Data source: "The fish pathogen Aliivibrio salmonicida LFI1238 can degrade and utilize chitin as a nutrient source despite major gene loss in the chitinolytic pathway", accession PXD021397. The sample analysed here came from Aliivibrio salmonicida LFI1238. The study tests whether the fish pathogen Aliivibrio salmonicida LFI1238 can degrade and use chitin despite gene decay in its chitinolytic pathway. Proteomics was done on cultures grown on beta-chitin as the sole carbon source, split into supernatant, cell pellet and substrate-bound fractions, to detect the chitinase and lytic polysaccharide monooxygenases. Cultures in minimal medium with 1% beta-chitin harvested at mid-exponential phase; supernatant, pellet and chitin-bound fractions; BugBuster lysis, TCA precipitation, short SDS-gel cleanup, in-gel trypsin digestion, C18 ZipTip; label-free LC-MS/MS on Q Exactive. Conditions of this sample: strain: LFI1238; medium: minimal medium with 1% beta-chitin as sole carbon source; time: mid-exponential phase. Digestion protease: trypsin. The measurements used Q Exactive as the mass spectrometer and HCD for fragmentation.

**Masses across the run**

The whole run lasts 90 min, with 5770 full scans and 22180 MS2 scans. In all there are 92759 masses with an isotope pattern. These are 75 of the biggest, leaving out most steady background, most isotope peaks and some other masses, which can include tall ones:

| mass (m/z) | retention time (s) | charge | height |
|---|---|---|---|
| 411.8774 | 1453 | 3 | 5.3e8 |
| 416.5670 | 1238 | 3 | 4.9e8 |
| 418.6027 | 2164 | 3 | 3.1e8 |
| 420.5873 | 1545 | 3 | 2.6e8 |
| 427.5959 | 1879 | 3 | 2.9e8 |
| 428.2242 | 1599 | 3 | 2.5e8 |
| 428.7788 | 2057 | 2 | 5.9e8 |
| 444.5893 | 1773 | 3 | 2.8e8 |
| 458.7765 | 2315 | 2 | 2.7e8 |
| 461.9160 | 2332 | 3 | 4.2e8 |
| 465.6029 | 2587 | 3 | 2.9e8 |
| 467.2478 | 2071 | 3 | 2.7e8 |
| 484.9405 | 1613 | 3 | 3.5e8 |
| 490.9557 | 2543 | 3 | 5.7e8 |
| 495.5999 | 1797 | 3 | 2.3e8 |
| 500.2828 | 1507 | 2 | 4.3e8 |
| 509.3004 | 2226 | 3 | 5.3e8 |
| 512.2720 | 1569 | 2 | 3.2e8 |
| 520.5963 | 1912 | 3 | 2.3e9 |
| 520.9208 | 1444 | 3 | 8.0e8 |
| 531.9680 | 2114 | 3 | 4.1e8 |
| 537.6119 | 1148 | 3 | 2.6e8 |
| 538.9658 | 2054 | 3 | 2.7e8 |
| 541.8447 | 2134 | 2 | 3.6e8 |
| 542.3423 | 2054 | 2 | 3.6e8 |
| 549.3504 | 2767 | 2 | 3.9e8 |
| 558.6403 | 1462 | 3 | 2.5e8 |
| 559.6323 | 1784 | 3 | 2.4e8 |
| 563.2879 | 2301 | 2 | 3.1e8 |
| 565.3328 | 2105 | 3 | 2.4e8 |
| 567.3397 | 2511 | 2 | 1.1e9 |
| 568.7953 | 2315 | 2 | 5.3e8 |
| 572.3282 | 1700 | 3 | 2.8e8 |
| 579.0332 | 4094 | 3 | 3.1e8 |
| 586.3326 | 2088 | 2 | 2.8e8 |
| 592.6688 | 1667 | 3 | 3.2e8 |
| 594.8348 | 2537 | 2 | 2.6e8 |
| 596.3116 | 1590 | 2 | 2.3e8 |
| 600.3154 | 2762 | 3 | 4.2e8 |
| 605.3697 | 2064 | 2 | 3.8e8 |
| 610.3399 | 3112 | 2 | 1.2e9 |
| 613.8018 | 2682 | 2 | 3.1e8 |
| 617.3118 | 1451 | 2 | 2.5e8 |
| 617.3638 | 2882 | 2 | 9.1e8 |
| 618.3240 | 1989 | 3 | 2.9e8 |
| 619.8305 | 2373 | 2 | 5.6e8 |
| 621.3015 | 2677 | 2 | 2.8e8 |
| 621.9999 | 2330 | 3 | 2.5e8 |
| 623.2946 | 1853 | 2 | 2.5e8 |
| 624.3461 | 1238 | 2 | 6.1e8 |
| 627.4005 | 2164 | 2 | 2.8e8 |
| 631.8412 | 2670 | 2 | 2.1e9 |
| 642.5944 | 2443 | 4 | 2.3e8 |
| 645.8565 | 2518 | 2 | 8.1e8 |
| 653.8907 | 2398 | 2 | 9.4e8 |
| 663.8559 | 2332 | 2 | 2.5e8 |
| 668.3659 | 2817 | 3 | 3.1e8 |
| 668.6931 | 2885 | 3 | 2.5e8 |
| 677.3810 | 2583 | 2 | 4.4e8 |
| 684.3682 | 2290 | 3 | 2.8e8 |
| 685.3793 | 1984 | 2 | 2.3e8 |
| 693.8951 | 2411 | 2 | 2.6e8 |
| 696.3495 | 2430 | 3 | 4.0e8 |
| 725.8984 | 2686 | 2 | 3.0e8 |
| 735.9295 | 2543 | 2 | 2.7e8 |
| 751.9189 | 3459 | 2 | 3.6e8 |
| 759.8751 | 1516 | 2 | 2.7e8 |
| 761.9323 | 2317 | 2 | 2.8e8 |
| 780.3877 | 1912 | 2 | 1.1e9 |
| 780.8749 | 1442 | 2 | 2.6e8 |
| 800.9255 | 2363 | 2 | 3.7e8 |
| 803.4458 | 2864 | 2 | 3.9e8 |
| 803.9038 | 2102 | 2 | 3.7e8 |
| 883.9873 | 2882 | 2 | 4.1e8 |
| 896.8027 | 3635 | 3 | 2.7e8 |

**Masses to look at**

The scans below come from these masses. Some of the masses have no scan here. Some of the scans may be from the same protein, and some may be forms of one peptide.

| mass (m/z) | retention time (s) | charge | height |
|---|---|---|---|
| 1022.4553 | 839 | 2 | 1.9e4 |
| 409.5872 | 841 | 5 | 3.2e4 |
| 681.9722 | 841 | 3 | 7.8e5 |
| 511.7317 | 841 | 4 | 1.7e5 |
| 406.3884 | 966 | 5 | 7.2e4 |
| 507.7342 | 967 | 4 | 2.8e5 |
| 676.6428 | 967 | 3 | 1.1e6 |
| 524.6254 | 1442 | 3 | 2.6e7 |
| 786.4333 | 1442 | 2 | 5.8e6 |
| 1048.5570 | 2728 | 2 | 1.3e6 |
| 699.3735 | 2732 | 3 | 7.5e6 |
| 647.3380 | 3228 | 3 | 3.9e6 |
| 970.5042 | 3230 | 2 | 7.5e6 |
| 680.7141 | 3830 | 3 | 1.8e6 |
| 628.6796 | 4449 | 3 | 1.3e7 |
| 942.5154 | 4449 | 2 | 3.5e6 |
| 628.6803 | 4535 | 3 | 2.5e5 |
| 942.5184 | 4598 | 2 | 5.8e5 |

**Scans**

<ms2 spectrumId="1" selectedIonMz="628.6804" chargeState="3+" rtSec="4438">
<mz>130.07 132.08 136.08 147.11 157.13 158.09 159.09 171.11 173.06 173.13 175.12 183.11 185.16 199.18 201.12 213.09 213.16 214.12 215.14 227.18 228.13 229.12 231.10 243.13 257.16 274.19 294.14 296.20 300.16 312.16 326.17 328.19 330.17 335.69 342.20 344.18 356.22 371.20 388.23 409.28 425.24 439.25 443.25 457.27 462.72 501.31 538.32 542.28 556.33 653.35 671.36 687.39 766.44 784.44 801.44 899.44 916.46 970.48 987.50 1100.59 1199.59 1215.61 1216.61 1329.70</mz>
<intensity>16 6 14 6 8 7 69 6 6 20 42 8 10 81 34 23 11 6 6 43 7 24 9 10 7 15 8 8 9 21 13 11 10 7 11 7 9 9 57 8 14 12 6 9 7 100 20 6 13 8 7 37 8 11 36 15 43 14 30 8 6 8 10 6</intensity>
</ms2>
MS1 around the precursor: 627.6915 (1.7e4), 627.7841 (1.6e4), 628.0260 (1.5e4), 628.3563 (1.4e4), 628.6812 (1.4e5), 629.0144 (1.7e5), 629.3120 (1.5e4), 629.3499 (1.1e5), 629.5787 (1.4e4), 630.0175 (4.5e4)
Annotated peaks: 175.12 (y1 +R); 274.19 (y2 +V); 388.23 (y3 +N); 501.31 (y4 +L); 687.39 (y5 +W); 801.44 (y6 +N); 916.46 (y7 +D); 987.50 (y8 +A); 1100.59 (y9 +L); 1215.61 (y10 +D); 227.18 (b2 +LL); 356.22 (b3 +E); 457.27 (b4 +T); 556.33 (b5 +V); 784.44 (b7 +LD); 158.09 (y1-NH3); 257.16 (y2-NH3); 371.20 (y3-NH3); 335.69 (y5-NH3++); 899.44 (y7-NH3); 970.48 (y8-NH3); 542.28 (y9-NH3++); 439.25 (b4-H2O); 538.32 (b5-H2O); 766.44 (b7-H2O); 199.18 (a2); 173.13 (internal-TV-CO); 183.11 (internal-TV-H2O); 185.16 (internal-VL-CO); 201.12 (internal-TV); 213.09 (internal-ET-H2O); 213.16 (internal-VL); 214.12 (internal-NV); 215.14 (internal-LE-CO); 228.13 (internal-LN); 229.12 (internal-LD); 231.10 (internal-ET); 243.13 (internal-LE); 300.16 (internal-DLA); 312.16 (internal-ETV-H2O); 326.17 (internal-LET-H2O); 328.19 (internal-VLD); 330.17 (internal-ETV); 342.20 (internal-LDL); 344.18 (internal-LET); 443.25 (internal-LETV); 159.09 (immonium W); 1216.61 (y10 isotope)
Top hit: LLETVLDLADNWLNVR (very high, 99%)
From: Acetyltransferase (VSAL_II0846, B6ESB3)

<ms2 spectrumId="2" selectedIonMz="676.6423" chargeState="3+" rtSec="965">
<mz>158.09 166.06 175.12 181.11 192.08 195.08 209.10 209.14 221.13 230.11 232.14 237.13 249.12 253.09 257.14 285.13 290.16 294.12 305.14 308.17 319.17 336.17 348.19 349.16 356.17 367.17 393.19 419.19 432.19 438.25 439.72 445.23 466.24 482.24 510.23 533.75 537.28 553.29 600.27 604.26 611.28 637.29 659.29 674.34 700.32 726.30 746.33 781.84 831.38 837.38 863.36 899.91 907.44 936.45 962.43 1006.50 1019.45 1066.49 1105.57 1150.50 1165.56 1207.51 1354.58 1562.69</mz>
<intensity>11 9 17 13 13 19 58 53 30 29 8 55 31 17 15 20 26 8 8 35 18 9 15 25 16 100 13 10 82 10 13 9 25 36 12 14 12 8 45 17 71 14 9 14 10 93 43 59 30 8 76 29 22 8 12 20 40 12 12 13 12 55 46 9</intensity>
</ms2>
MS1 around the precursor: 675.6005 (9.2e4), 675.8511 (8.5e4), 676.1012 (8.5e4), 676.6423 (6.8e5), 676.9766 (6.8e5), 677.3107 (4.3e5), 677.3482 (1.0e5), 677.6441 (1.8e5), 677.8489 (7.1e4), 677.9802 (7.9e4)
Annotated peaks: 175.12 (y1 +R); 232.14 (y2 +G); 319.17 (y3 +S); 482.24 (y4 +Y); 611.28 (y5 +E); 726.30 (y6 +D); 863.36 (y7 +H); 432.19 (y7++); 962.43 (y8 +V); 1019.45 (y9 +G); 510.23 (y9++); 1150.50 (y10 +M); 1207.51 (y11 +G); 604.26 (y11++); 1354.58 (y12 +F); 746.33 (y13++ +H); 1562.69 (y14 +A); 781.84 (y14++); 831.38 (y15++ +V); 899.91 (y16++ +H); 600.27 (y16+++); 230.11 (b2 +TQ); 367.17 (b3 +H); 466.24 (b4 +V); 537.28 (b5 +A); 674.34 (b6 +H); 439.72 (b8++ +FG); 1066.49 (b10 +MG); 533.75 (b10++); 1165.56 (b11 +V); 158.09 (y1-NH3); 349.16 (b3-H2O); 700.32 (b13-H2O++); 438.25 (a4); 181.11 (internal-AH-CO); 209.10 (internal-AH); 209.14 (internal-HV-CO); 237.13 (internal-HV); 253.09 (internal-HD); 257.14 (internal-HF-CO); 285.13 (internal-HF); 308.17 (internal-HVA); 356.17 (internal-AHF); 445.23 (internal-HVAH)
Top hit: TQHVAHFGMGVHDEYSGR (very high, 99%)
From: Acetyltransferase (VSAL_II0846, B6ESB3)

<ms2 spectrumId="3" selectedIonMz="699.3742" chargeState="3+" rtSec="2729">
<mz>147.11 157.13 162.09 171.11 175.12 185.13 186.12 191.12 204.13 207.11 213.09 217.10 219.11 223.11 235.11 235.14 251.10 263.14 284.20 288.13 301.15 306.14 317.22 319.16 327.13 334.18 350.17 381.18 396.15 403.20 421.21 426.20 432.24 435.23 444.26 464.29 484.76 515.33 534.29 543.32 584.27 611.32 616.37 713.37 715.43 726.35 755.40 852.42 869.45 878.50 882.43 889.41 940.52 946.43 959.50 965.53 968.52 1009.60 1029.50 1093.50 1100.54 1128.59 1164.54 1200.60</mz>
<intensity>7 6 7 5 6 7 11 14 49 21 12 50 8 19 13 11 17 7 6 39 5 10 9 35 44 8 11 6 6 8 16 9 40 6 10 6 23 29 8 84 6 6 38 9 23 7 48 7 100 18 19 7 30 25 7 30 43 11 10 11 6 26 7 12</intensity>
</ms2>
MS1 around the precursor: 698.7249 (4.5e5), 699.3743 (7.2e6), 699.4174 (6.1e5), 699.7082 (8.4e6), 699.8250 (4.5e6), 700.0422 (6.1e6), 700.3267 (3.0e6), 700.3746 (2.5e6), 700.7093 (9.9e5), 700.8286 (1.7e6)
Annotated peaks: 147.11 (y1 +K); 204.13 (y2 +G); 319.16 (y3 +D); 432.24 (y4 +I); 616.37 (y6 +AI); 715.43 (y7 +V); 878.50 (y8 +Y); 965.53 (y9 +S); 1128.59 (y10 +Y); 444.26 (b4); 543.32 (b5 +V); 755.40 (b7 +PD); 869.45 (b8 +N); 435.23 (b8++); 968.52 (b9 +V); 484.76 (b9++); 186.12 (y2-H2O); 301.15 (y3-H2O); 852.42 (b8-NH3); 1200.60 (b11-H2O); 515.33 (a5); 940.52 (a9); 157.13 (internal-AI-CO); 171.11 (internal-VA); 185.13 (internal-AI); 213.09 (internal-PD); 223.11 (internal-YS-CO); 235.14 (internal-VY-CO); 251.10 (internal-YS); 263.14 (internal-VY); 284.20 (internal-VAI); 327.13 (internal-PDN); 334.18 (internal-YVA); 350.17 (internal-VYS); 421.21 (internal-SYVA); 426.20 (internal-VPDN)
Top hit: RLSSVPDNVYSYVAIIDGK (very high, 99%)
From: Acetyltransferase (VSAL_II0846, B6ESB3)
Further peaks fit a co-eluting peptide: FSAFGYDM[+15.9949]FLGK, 2+, precursor 699.82. Ions: 235.11 (b2); 306.14 (b3); 317.22 (y3); 464.29 (y4); 611.32 (y5); 726.35 (y6); 889.41 (y7); 946.43 (y8); 1093.50 (y9); 1164.54 (y10)

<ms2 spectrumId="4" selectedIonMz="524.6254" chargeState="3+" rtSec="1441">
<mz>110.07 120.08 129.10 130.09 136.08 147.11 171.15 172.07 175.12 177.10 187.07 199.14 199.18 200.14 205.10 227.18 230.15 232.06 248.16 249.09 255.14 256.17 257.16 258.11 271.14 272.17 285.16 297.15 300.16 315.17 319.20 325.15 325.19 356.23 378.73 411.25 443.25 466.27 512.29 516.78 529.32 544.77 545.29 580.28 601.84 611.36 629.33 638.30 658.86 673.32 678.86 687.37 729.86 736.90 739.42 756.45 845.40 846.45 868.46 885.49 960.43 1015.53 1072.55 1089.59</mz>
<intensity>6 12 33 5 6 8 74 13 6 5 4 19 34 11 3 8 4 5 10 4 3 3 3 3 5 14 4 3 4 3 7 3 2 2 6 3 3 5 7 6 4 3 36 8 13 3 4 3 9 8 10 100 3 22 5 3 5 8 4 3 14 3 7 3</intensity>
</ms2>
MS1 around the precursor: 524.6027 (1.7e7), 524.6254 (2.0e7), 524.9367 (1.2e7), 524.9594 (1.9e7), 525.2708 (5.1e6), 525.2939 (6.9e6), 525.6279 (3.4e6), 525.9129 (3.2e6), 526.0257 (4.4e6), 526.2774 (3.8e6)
Annotated peaks: 175.12 (y1 +R); 272.17 (y2 +P); 529.32 (y4 +TR); 756.45 (y6 +QV); 378.73 (y6++); 885.49 (y7 +E); 443.25 (y7++); 516.78 (y8++ +F); 1089.59 (y9 +G); 545.29 (y9++); 601.84 (y10++ +I); 658.86 (y11++ +N); 687.37 (y12++ +G); 736.90 (y13++ +V); 199.14 (b2 +VV); 256.17 (b3 +G); 255.14 (y2-NH3); 411.25 (y3-NH3); 512.29 (y4-NH3); 611.36 (y5-NH3); 739.42 (y6-NH3); 868.46 (y7-NH3); 1015.53 (y8-NH3); 1072.55 (y9-NH3); 678.86 (y12-NH3++); 466.27 (b5-NH3); 171.15 (a2); 172.07 (internal-GN); 177.10 (internal-GF-CO); 205.10 (internal-GF); 258.11 (internal-EQ); 271.14 (internal-VGN); 285.16 (internal-GNI); 120.08 (immonium F)
Top hit: VVGNIGFEQVTRPR (very high, 99%)
From: Acetyltransferase (VSAL_II0846, B6ESB3)
Further peaks fit a co-eluting peptide: LLADAKDSEYFATK, 3+, precursor 524.60. Ions: 147.11 (y1); 227.18 (b2); 248.16 (y2); 319.20 (y3); 629.33 (y5); 845.40 (y7); 960.43 (y8)

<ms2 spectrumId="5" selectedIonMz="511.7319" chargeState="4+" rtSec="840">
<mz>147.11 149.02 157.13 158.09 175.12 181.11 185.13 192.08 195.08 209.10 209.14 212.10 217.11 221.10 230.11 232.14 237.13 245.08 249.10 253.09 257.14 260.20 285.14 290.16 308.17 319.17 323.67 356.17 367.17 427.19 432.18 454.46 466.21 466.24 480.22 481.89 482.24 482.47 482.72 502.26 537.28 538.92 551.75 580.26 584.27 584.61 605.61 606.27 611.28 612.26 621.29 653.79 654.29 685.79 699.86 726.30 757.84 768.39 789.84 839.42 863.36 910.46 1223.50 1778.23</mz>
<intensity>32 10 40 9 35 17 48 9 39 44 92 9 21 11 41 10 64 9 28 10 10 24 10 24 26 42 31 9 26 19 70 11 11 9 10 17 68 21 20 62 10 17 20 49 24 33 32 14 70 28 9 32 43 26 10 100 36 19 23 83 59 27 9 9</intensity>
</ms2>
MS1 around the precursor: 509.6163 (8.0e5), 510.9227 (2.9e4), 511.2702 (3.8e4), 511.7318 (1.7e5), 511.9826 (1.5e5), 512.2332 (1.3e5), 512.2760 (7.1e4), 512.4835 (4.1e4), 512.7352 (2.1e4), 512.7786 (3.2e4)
Relative to scan 2, the neutral mass is about 15.99 Da heavier. The peaks in common include scan 2's y1, y2, y3, y4, y5, y6, y7 and y7++. Moved by the same mass, divided by the ion's charge: that scan's y11 to 1223.50, y11++ to 612.26, y14++ to 789.84, y16+++ to 605.61.
Annotated peaks: 175.12 (y1 +R); 232.14 (y2 +G); 319.17 (y3 +S); 482.24 (y4 +Y); 611.28 (y5 +E); 726.30 (y6 +D); 863.36 (y7 +H); 432.18 (y7++); 1223.50 (y11); 612.26 (y11++); 685.79 (y12++ +F); 789.84 (y14++ +AH); 605.61 (y16+++ +HV); 454.46 (y16++++); 230.11 (b2 +TQ); 367.17 (b3 +H); 466.24 (b4 +V); 537.28 (b5 +A); 158.09 (y1-NH3); 580.26 (y11-CH4SO++); 653.79 (y12-CH4SO++); 757.84 (y14-CH4SO++); 212.10 (b2-H2O); 308.17 (internal-HVA); 356.17 (internal-AHF); 654.29 (y12-CH4SO++ isotope)
Top hit: TQHVAHFGM[+15.9949]GVHDEYSGR (very high, 99%)
From: Acetyltransferase (VSAL_II0846, B6ESB3)

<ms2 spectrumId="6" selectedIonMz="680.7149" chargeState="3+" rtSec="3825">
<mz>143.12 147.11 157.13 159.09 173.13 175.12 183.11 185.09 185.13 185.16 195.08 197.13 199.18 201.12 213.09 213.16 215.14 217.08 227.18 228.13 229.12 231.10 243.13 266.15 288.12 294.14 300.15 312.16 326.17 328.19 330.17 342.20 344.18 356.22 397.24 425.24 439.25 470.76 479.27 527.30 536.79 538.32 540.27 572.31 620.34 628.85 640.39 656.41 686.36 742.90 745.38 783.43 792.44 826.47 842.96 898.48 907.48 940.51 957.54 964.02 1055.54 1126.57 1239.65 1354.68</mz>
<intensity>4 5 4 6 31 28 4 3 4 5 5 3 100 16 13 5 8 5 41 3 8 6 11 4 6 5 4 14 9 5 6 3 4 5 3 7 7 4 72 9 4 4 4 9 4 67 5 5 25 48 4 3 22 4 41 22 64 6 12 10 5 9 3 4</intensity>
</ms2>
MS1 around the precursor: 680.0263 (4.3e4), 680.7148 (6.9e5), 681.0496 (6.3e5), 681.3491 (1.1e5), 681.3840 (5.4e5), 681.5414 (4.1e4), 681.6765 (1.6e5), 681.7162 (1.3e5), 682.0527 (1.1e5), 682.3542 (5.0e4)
Compared with scan 1, this peptide measures about 156.10 Da heavier. Recurring here: scan 1's b2, b3 and y1. Moved by the same mass: that scan's y6 to 957.54 (y7 here).
Annotated peaks: 175.12 (y1 +R); 957.54 (y7); 479.27 (y7++); 536.79 (y8++ +D); 572.31 (y9++ +A); 628.85 (y10++ +L); 686.36 (y11++ +D); 742.90 (y12++ +L); 792.44 (y13++ +V); 842.96 (y14++ +T); 907.48 (y15++ +E); 964.02 (y16++ +L); 227.18 (b2 +LL); 356.22 (b3 +E); 527.30 (y4-NH3); 640.39 (y5-NH3); 826.47 (y6-NH3); 940.51 (y7-NH3); 470.76 (y7-NH3++); 1055.54 (y8-NH3); 1126.57 (y9-NH3); 1239.65 (y10-NH3); 620.34 (y10-NH3++); 1354.68 (y11-NH3); 783.43 (y13-H2O++); 898.48 (y15-H2O++); 439.25 (b4-H2O); 538.32 (b5-H2O); 199.18 (a2); 157.13 (internal-LA-CO); 173.13 (internal-TV-CO); 183.11 (internal-TV-H2O); 185.13 (internal-LA); 185.16 (internal-VL-CO); 201.12 (internal-TV); 213.09 (internal-ET-H2O); 213.16 (internal-VL); 215.14 (internal-LE-CO); 228.13 (internal-LN); 229.12 (internal-LD); 231.10 (internal-ET); 243.13 (internal-LE); 300.15 (internal-DLA); 312.16 (internal-ETV-H2O); 326.17 (internal-LET-H2O); 328.19 (internal-VLD); 330.17 (internal-ETV); 342.20 (internal-LDL); 344.18 (internal-LET); 159.09 (immonium W)
Top hit: LLETVLDLADNWLNVRR (very high, 99%)
From: Acetyltransferase (VSAL_II0846, B6ESB3)

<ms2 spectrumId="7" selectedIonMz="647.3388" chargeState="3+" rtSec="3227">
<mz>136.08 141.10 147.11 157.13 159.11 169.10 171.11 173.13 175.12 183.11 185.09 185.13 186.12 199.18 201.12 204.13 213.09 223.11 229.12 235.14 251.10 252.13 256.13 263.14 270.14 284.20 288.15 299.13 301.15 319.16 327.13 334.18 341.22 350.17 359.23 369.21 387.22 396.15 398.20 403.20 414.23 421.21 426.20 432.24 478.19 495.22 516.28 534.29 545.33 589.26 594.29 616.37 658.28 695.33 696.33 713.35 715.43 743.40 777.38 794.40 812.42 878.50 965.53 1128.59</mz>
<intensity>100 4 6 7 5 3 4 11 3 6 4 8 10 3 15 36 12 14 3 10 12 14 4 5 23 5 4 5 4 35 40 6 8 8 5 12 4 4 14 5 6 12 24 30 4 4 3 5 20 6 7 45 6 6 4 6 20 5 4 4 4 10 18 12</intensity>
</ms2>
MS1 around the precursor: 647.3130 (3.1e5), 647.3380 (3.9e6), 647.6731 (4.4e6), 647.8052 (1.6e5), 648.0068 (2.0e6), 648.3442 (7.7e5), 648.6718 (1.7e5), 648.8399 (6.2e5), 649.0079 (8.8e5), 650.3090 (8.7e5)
Compared with scan 3, the neutral mass is about 156.11 Da lighter. Shared peaks include scan 3's y2, y3, y4, y6, y7, y8, y9 and y10. Shifted by that mass: that scan's b4 to 288.15 (b3 here), b5 to 387.22 (b4 here), b8 to 713.35 (b7 here), b9 to 812.42 (b8 here).
Annotated peaks: 147.11 (y1 +K); 204.13 (y2 +G); 319.16 (y3 +D); 432.24 (y4 +I); 545.33 (y5 +I); 616.37 (y6 +A); 715.43 (y7 +V); 878.50 (y8 +Y); 965.53 (y9 +S); 1128.59 (y10 +Y); 201.12 (b2 +LS); 288.15 (b3 +S); 387.22 (b4 +V); 713.35 (b7 +PDN); 812.42 (b8 +V); 186.12 (y2-H2O); 301.15 (y3-H2O); 414.23 (y4-H2O); 183.11 (b2-H2O); 270.14 (b3-H2O); 369.21 (b4-H2O); 695.33 (b7-H2O); 794.40 (b8-H2O); 173.13 (a2); 359.23 (a4); 157.13 (internal-AI-CO); 171.11 (internal-VA); 185.09 (internal-PD-CO); 185.13 (internal-AI); 213.09 (internal-PD); 223.11 (internal-YS-CO); 229.12 (internal-ID); 235.14 (internal-VY-CO); 251.10 (internal-YS); 263.14 (internal-VY); 284.20 (internal-VAI); 327.13 (internal-PDN); 334.18 (internal-YVA); 350.17 (internal-VYS); 421.21 (internal-SYVA); 426.20 (internal-VPDN); 589.26 (internal-PDNVY); 136.08 (immonium Y)
Top hit: LSSVPDNVYSYVAIIDGK (very high, 99%)
From: Acetyltransferase (VSAL_II0846, B6ESB3)

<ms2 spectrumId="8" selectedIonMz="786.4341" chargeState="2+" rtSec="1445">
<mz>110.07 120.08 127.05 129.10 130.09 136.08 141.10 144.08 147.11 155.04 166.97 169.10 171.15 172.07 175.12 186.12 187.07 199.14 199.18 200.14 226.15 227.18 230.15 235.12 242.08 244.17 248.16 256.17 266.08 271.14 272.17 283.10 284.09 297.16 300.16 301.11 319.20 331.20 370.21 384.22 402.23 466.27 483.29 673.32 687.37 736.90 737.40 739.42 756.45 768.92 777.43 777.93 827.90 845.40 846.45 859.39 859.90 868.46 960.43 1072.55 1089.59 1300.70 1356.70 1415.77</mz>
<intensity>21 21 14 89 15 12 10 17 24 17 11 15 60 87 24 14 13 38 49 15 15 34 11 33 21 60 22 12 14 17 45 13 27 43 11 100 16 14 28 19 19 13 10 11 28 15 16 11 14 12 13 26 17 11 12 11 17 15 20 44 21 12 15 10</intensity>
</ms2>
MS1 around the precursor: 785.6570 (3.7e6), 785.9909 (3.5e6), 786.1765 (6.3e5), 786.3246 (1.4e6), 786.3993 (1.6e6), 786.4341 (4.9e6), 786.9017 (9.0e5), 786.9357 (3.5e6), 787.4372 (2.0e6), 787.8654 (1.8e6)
Same neutral mass as scan 4, in a different charge state and at about the same time. Recurring here: that scan's b2, b3, y1, y2, y6, y9, y12++ and y13++.
Annotated peaks: 175.12 (y1 +R); 272.17 (y2 +P); 756.45 (y6); 1089.59 (y9 +GFE); 687.37 (y12++ +GNI); 736.90 (y13++ +V); 199.14 (b2 +VV); 256.17 (b3 +G); 370.21 (b4 +N); 483.29 (b5 +I); 1300.70 (b12); 739.42 (y6-NH3); 868.46 (y7-NH3); 1072.55 (y9-NH3); 1356.70 (y12-NH3); 466.27 (b5-NH3); 171.15 (a2); 777.43 (parent-H2O++); 777.93 (parent-NH3++); 271.14 (internal-VGN); 384.22 (internal-VGNI); 120.08 (immonium F); 737.40 (y13++ isotope)
Top hit: VVGNIGFEQVTRPR (very high, 99%)
From: Acetyltransferase (VSAL_II0846, B6ESB3)

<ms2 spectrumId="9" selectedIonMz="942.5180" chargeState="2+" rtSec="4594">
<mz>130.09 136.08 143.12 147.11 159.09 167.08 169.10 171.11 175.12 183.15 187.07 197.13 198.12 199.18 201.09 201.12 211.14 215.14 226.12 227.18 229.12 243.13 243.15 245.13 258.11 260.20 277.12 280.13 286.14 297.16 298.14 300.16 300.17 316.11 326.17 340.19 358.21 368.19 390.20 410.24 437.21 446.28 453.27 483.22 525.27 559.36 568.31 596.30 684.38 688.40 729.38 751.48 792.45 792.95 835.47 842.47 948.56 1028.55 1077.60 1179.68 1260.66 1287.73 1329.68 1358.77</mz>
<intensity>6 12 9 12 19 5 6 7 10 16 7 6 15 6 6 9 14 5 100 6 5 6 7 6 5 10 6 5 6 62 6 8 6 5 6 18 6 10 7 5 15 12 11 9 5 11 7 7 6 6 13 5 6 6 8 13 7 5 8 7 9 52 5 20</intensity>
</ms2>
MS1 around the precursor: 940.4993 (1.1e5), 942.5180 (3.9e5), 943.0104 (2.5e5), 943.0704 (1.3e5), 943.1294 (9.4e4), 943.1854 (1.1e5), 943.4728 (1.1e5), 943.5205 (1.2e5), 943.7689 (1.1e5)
Annotated peaks: 147.11 (y1 +K); 260.20 (y2 +L); 446.28 (y3 +W); 559.36 (y4 +L); 688.40 (y5 +E); 835.47 (y6 +F); 948.56 (y7 +L); 1077.60 (y8 +E); 1287.73 (y10 +PI); 1358.77 (y11 +A); 792.45 (y13++ +PQ); 187.07 (b2 +AD); 300.16 (b3 +L); 525.27 (b5 +PQ); 596.30 (b6 +A); 130.09 (y1-NH3); 568.31 (a6); 297.16 (internal-PQA); 326.17 (internal-DLP); 340.19 (internal-PIE); 390.20 (internal-ELF); 410.24 (internal-LPQA); 453.27 (internal-PIEL); 729.38 (internal-PIELFE); 159.09 (immonium W); 792.95 (y13++ isotope)
Top hit: ADLPQAPIELFELWLK isolated at M+1 (high, 90%)
From: Pyridoxine/pyridoxamine 5'-phosphate oxidase (pdxH, B6EQ13)

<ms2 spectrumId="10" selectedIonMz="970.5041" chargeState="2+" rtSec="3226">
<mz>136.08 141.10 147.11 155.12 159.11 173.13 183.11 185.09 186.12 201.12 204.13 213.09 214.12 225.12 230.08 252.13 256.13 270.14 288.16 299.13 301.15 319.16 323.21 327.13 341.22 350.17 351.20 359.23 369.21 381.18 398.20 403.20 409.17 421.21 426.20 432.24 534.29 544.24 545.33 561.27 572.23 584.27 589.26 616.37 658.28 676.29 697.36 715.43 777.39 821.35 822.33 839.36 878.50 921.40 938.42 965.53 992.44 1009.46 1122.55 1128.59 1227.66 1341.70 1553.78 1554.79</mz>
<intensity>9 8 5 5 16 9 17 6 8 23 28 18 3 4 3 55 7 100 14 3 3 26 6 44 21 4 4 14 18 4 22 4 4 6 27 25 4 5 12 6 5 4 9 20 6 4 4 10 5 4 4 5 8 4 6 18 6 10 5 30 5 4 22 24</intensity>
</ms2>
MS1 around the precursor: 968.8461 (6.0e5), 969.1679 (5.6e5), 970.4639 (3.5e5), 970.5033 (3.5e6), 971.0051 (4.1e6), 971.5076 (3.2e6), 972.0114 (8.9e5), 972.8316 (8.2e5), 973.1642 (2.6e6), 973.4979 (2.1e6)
The same neutral mass as scan 7, at another charge and at about the same time. Shared peaks include scan 7's y3, y4, y5, y6, y7, y8, y9 and y10.
Annotated peaks: 147.11 (y1 +K); 204.13 (y2 +G); 319.16 (y3 +D); 432.24 (y4 +I); 545.33 (y5 +I); 616.37 (y6 +A); 715.43 (y7 +V); 878.50 (y8 +Y); 965.53 (y9 +S); 1128.59 (y10 +Y); 1227.66 (y11 +V); 1341.70 (y12 +N); 1553.78 (y14 +PD); 777.39 (y14++); 201.12 (b2 +LS); 288.16 (b3 +S); 186.12 (y2-H2O); 301.15 (y3-H2O); 183.11 (b2-H2O); 270.14 (b3-H2O); 369.21 (b4-H2O); 173.13 (a2); 185.09 (internal-PD-CO); 213.09 (internal-PD); 214.12 (internal-NV); 230.08 (internal-DN); 327.13 (internal-PDN); 350.17 (internal-VYS); 421.21 (internal-SYVA); 426.20 (internal-VPDN); 589.26 (internal-PDNVY); 676.29 (internal-PDNVYS); 136.08 (immonium Y); 1554.79 (y14 isotope)
Top hit: LSSVPDNVYSYVAIIDGK (very high, 99%)
From: Acetyltransferase (VSAL_II0846, B6ESB3)

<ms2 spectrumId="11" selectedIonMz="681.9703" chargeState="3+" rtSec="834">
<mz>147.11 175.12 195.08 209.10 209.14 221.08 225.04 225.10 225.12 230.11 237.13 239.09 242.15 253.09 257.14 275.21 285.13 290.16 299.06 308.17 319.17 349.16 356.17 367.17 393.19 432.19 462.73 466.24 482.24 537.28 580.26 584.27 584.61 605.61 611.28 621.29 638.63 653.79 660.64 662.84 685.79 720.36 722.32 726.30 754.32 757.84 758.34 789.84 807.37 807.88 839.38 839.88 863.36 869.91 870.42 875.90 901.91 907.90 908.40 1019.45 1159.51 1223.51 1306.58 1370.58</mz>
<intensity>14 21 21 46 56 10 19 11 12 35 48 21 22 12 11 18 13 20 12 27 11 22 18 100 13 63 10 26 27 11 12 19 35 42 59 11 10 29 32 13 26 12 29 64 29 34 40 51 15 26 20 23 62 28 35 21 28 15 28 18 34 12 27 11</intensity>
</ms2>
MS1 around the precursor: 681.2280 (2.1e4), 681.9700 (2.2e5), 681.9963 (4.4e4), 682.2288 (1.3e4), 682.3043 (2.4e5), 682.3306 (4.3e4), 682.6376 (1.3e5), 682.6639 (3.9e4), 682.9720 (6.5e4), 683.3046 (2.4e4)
Same neutral mass as scan 5, at another charge and at about the same time. The peaks in common include that scan's y5, y6, y7, y7++, y11, y12++, y14++ and y16+++.
Annotated peaks: 175.12 (y1 +R); 319.17 (y3 +SG); 482.24 (y4 +Y); 611.28 (y5 +E); 726.30 (y6 +D); 863.36 (y7 +H); 432.19 (y7++); 1019.45 (y9 +GV); 1223.51 (y11 +GM[+15.9949]); 1370.58 (y12 +F); 685.79 (y12++); 754.32 (y13++ +H); 789.84 (y14++ +A); 839.38 (y15++ +V); 907.90 (y16++ +H); 605.61 (y16+++); 230.11 (b2 +TQ); 367.17 (b3 +H); 466.24 (b4 +V); 537.28 (b5 +A); 1159.51 (y11-CH4SO); 1306.58 (y12-CH4SO); 653.79 (y12-CH4SO++); 722.32 (y13-CH4SO++); 757.84 (y14-CH4SO++); 807.37 (y15-CH4SO++); 875.90 (y16-CH4SO++); 349.16 (b3-H2O); 660.64 (parent-CH4SO+++); 209.10 (internal-AH); 209.14 (internal-HV-CO); 225.10 (internal-HD-CO); 237.13 (internal-HV); 253.09 (internal-HD); 257.14 (internal-HF-CO); 285.13 (internal-HF); 308.17 (internal-HVA); 356.17 (internal-AHF); 758.34 (y14-CH4SO++ isotope); 807.88 (y15-CH4SO++ isotope); 839.88 (y15++ isotope); 908.40 (y16++ isotope)
Top hit: TQHVAHFGM[+15.9949]GVHDEYSGR (high, 90%)
From: Acetyltransferase (VSAL_II0846, B6ESB3)

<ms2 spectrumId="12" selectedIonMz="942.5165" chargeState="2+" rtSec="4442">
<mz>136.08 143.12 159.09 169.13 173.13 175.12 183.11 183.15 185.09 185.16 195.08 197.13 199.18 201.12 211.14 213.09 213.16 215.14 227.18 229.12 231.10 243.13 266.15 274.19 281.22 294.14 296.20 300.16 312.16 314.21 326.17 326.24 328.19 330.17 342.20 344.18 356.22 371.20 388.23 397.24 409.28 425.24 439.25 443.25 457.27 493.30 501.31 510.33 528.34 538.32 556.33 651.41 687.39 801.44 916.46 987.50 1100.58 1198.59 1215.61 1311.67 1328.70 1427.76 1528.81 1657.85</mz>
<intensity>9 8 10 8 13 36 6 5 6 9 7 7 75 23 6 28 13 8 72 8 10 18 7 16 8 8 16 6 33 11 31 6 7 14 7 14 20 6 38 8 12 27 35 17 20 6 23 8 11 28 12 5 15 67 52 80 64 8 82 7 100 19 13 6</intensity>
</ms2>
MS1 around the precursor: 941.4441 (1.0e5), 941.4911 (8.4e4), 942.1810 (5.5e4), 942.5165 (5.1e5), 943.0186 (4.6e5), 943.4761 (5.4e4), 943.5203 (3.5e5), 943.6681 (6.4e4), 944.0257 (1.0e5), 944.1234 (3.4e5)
The same neutral mass as scan 1, in a different charge state and at about the same time. Recurring here: that scan's y3, y4, y5, y6, y7, y8, y9 and y10.
Annotated peaks: 175.12 (y1 +R); 274.19 (y2 +V); 388.23 (y3 +N); 501.31 (y4 +L); 687.39 (y5 +W); 801.44 (y6 +N); 916.46 (y7 +D); 987.50 (y8 +A); 1100.58 (y9 +L); 1215.61 (y10 +D); 1328.70 (y11 +L); 1427.76 (y12 +V); 1528.81 (y13 +T); 1657.85 (y14 +E); 227.18 (b2 +LL); 356.22 (b3 +E); 457.27 (b4 +T); 556.33 (b5 +V); 371.20 (y3-NH3); 1198.59 (y10-NH3); 1311.67 (y11-NH3); 439.25 (b4-H2O); 538.32 (b5-H2O); 651.41 (b6-H2O); 199.18 (a2); 528.34 (a5); 173.13 (internal-TV-CO); 183.11 (internal-TV-H2O); 185.16 (internal-VL-CO); 201.12 (internal-TV); 213.09 (internal-ET-H2O); 213.16 (internal-VL); 215.14 (internal-LE-CO); 229.12 (internal-LD); 231.10 (internal-ET); 243.13 (internal-LE); 296.20 (internal-TVL-H2O); 300.16 (internal-DLA); 312.16 (internal-ETV-H2O); 314.21 (internal-TVL); 326.17 (internal-LET-H2O); 328.19 (internal-VLD); 330.17 (internal-ETV); 342.20 (internal-LDL); 344.18 (internal-LET); 443.25 (internal-LETV); 159.09 (immonium W)
Top hit: LLETVLDLADNWLNVR (very high, 99%)
From: Acetyltransferase (VSAL_II0846, B6ESB3)

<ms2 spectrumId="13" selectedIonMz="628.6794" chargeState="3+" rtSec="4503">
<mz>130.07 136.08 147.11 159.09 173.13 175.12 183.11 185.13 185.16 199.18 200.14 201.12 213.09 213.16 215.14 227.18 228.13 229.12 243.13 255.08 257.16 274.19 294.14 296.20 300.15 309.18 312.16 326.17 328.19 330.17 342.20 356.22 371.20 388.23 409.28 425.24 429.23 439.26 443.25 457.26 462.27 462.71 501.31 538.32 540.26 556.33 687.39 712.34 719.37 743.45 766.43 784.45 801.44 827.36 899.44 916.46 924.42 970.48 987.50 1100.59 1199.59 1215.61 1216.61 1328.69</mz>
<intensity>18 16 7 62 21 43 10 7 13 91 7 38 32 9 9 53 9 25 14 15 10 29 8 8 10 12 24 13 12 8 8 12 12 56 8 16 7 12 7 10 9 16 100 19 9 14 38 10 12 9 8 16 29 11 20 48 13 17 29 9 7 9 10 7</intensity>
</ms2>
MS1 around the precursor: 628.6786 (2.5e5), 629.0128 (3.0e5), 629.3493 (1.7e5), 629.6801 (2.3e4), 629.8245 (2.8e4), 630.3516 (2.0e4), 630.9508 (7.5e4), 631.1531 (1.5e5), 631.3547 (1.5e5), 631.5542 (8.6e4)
Same neutral mass as scan 12, at another charge. The peaks in common include scan 12's y4, y5, y6, y7, y8, y9, y10 and y11.
Annotated peaks: 175.12 (y1 +R); 274.19 (y2 +V); 388.23 (y3 +N); 501.31 (y4 +L); 687.39 (y5 +W); 801.44 (y6 +N); 916.46 (y7 +D); 987.50 (y8 +A); 1100.59 (y9 +L); 1215.61 (y10 +D); 1328.69 (y11 +L); 227.18 (b2 +LL); 356.22 (b3 +E); 457.26 (b4 +T); 556.33 (b5 +V); 257.16 (y2-NH3); 371.20 (y3-NH3); 899.44 (y7-NH3); 970.48 (y8-NH3); 439.26 (b4-H2O); 538.32 (b5-H2O); 766.43 (b7-H2O); 199.18 (a2); 173.13 (internal-TV-CO); 183.11 (internal-TV-H2O); 185.13 (internal-LA); 185.16 (internal-VL-CO); 200.14 (internal-LN-CO); 201.12 (internal-TV); 213.16 (internal-VL); 215.14 (internal-LE-CO); 228.13 (internal-LN); 229.12 (internal-LD); 243.13 (internal-LE); 300.15 (internal-DLA); 312.16 (internal-ETV-H2O); 328.19 (internal-VLD); 330.17 (internal-ETV); 342.20 (internal-LDL); 429.23 (internal-TVLD); 443.25 (internal-LETV); 159.09 (immonium W); 1216.61 (y10 isotope)
Top hit: LLETVLDLADNWLNVR (very high, 99%)
From: Acetyltransferase (VSAL_II0846, B6ESB3)

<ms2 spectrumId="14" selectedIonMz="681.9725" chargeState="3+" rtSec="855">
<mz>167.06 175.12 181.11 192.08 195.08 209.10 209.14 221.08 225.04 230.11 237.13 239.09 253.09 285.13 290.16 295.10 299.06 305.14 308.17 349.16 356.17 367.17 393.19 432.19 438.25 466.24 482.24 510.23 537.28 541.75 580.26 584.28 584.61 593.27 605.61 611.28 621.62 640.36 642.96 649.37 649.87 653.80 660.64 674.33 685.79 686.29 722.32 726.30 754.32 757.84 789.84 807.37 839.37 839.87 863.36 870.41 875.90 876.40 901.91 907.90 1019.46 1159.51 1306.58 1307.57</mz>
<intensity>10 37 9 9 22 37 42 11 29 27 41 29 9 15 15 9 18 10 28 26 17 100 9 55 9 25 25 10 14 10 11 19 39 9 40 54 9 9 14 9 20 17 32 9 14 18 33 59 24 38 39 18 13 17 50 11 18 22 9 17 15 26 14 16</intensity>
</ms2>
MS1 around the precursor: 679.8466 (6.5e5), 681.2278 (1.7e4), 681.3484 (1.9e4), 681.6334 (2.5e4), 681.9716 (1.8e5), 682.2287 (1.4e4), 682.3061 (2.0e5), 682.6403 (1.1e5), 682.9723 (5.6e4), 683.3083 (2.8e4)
The same neutral mass as scan 5, in a different charge state and at about the same time. Recurring here: scan 5's y4, y5, y6, y7, y7++, y12++, y14++ and y16+++.
Annotated peaks: 175.12 (y1 +R); 482.24 (y4 +YSG); 611.28 (y5 +E); 726.30 (y6 +D); 863.36 (y7 +H); 432.19 (y7++); 1019.46 (y9 +GV); 510.23 (y9++); 685.79 (y12++ +FGM[+15.9949]); 754.32 (y13++ +H); 789.84 (y14++ +A); 839.37 (y15++ +V); 907.90 (y16++ +H); 605.61 (y16+++); 230.11 (b2 +TQ); 367.17 (b3 +H); 466.24 (b4 +V); 537.28 (b5 +A); 674.33 (b6 +H); 541.75 (b10++); 593.27 (y5-H2O); 1159.51 (y11-CH4SO); 1306.58 (y12-CH4SO); 653.80 (y12-CH4SO++); 722.32 (y13-CH4SO++); 757.84 (y14-CH4SO++); 807.37 (y15-CH4SO++); 875.90 (y16-CH4SO++); 349.16 (b3-H2O); 438.25 (a4); 660.64 (parent-CH4SO+++); 181.11 (internal-AH-CO); 209.10 (internal-AH); 209.14 (internal-HV-CO); 237.13 (internal-HV); 253.09 (internal-HD); 285.13 (internal-HF); 308.17 (internal-HVA); 356.17 (internal-AHF); 686.29 (y12++ isotope); 839.87 (y15++ isotope); 876.40 (y16-CH4SO++ isotope)
Top hit: TQHVAHFGM[+15.9949]GVHDEYSGR (very high, 99%)
From: Acetyltransferase (VSAL_II0846, B6ESB3)

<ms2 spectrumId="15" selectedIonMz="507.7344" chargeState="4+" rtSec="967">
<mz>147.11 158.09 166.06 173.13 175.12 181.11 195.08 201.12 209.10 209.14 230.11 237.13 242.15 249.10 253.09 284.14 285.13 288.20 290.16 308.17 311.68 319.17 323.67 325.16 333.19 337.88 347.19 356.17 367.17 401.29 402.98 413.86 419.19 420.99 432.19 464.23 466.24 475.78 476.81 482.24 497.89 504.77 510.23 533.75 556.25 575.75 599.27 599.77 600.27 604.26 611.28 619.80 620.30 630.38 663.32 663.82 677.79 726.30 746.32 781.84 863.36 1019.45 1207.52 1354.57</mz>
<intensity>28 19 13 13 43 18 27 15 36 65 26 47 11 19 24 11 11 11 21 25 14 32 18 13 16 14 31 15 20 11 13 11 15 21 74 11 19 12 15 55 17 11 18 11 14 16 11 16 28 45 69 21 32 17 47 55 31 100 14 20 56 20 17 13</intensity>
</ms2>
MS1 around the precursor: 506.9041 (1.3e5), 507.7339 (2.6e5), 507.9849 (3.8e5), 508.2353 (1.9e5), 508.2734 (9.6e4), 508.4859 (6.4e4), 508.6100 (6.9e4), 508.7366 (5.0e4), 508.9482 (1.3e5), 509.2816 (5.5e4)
The same neutral mass as scan 2, at another charge and at about the same time. Shared peaks include that scan's y9, y9++, y11, y11++, y12, y13++, y14++ and y16+++.
Annotated peaks: 175.12 (y1 +R); 319.17 (y3 +SG); 482.24 (y4 +Y); 611.28 (y5 +E); 726.30 (y6 +D); 863.36 (y7 +H); 432.19 (y7++); 1019.45 (y9 +GV); 510.23 (y9++); 575.75 (y10++ +M); 1207.52 (y11 +G); 604.26 (y11++); 1354.57 (y12 +F); 677.79 (y12++); 746.32 (y13++ +H); 497.89 (y13+++); 781.84 (y14++ +A); 600.27 (y16+++ +HV); 230.11 (b2 +TQ); 367.17 (b3 +H); 466.24 (b4 +V); 533.75 (b10++); 356.17 (b10+++); 158.09 (y1-NH3); 464.23 (y4-H2O); 181.11 (internal-AH-CO); 209.10 (internal-AH); 209.14 (internal-HV-CO); 237.13 (internal-HV); 253.09 (internal-HD); 285.13 (internal-HF); 308.17 (internal-HVA)
Top hit: TQHVAHFGMGVHDEYSGR (very high, 99%)
From: Acetyltransferase (VSAL_II0846, B6ESB3)

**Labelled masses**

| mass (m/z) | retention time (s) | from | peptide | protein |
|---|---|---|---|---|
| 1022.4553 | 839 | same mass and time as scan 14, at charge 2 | TQHVAHFGM[+15.9949]GVHDEYSGR | Acetyltransferase (B6ESB3) |
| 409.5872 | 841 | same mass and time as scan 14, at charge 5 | TQHVAHFGM[+15.9949]GVHDEYSGR | Acetyltransferase (B6ESB3) |
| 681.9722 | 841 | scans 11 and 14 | TQHVAHFGM[+15.9949]GVHDEYSGR | Acetyltransferase (B6ESB3) |
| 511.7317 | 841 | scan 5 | TQHVAHFGM[+15.9949]GVHDEYSGR | Acetyltransferase (B6ESB3) |
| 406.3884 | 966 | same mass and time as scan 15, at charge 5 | TQHVAHFGMGVHDEYSGR | Acetyltransferase (B6ESB3) |
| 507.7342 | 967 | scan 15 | TQHVAHFGMGVHDEYSGR | Acetyltransferase (B6ESB3) |
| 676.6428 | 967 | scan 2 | TQHVAHFGMGVHDEYSGR | Acetyltransferase (B6ESB3) |
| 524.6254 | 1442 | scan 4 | VVGNIGFEQVTRPR | Acetyltransferase (B6ESB3) |
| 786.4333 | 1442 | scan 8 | VVGNIGFEQVTRPR | Acetyltransferase (B6ESB3) |
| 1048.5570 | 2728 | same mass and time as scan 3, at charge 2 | RLSSVPDNVYSYVAIIDGK | Acetyltransferase (B6ESB3) |
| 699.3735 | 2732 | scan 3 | RLSSVPDNVYSYVAIIDGK | Acetyltransferase (B6ESB3) |
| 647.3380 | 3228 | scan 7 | LSSVPDNVYSYVAIIDGK | Acetyltransferase (B6ESB3) |
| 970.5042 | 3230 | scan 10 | LSSVPDNVYSYVAIIDGK | Acetyltransferase (B6ESB3) |
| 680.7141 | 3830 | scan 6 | LLETVLDLADNWLNVRR | Acetyltransferase (B6ESB3) |
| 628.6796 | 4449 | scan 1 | LLETVLDLADNWLNVR | Acetyltransferase (B6ESB3) |
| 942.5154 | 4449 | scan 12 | LLETVLDLADNWLNVR | Acetyltransferase (B6ESB3) |
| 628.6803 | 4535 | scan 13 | LLETVLDLADNWLNVR | Acetyltransferase (B6ESB3) |
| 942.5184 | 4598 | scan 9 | ADLPQAPIELFELWLK isolated at M+1 | pdxH |

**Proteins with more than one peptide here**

- Scans 1, 2, 3, 4, 5, 6, 7, 8, 10, 11, 12, 13, 14 and 15: 6 peptides of Acetyltransferase (VSAL_II0846, B6ESB3). These scans cover residues 46-96 and 102-118 of its 169 residues.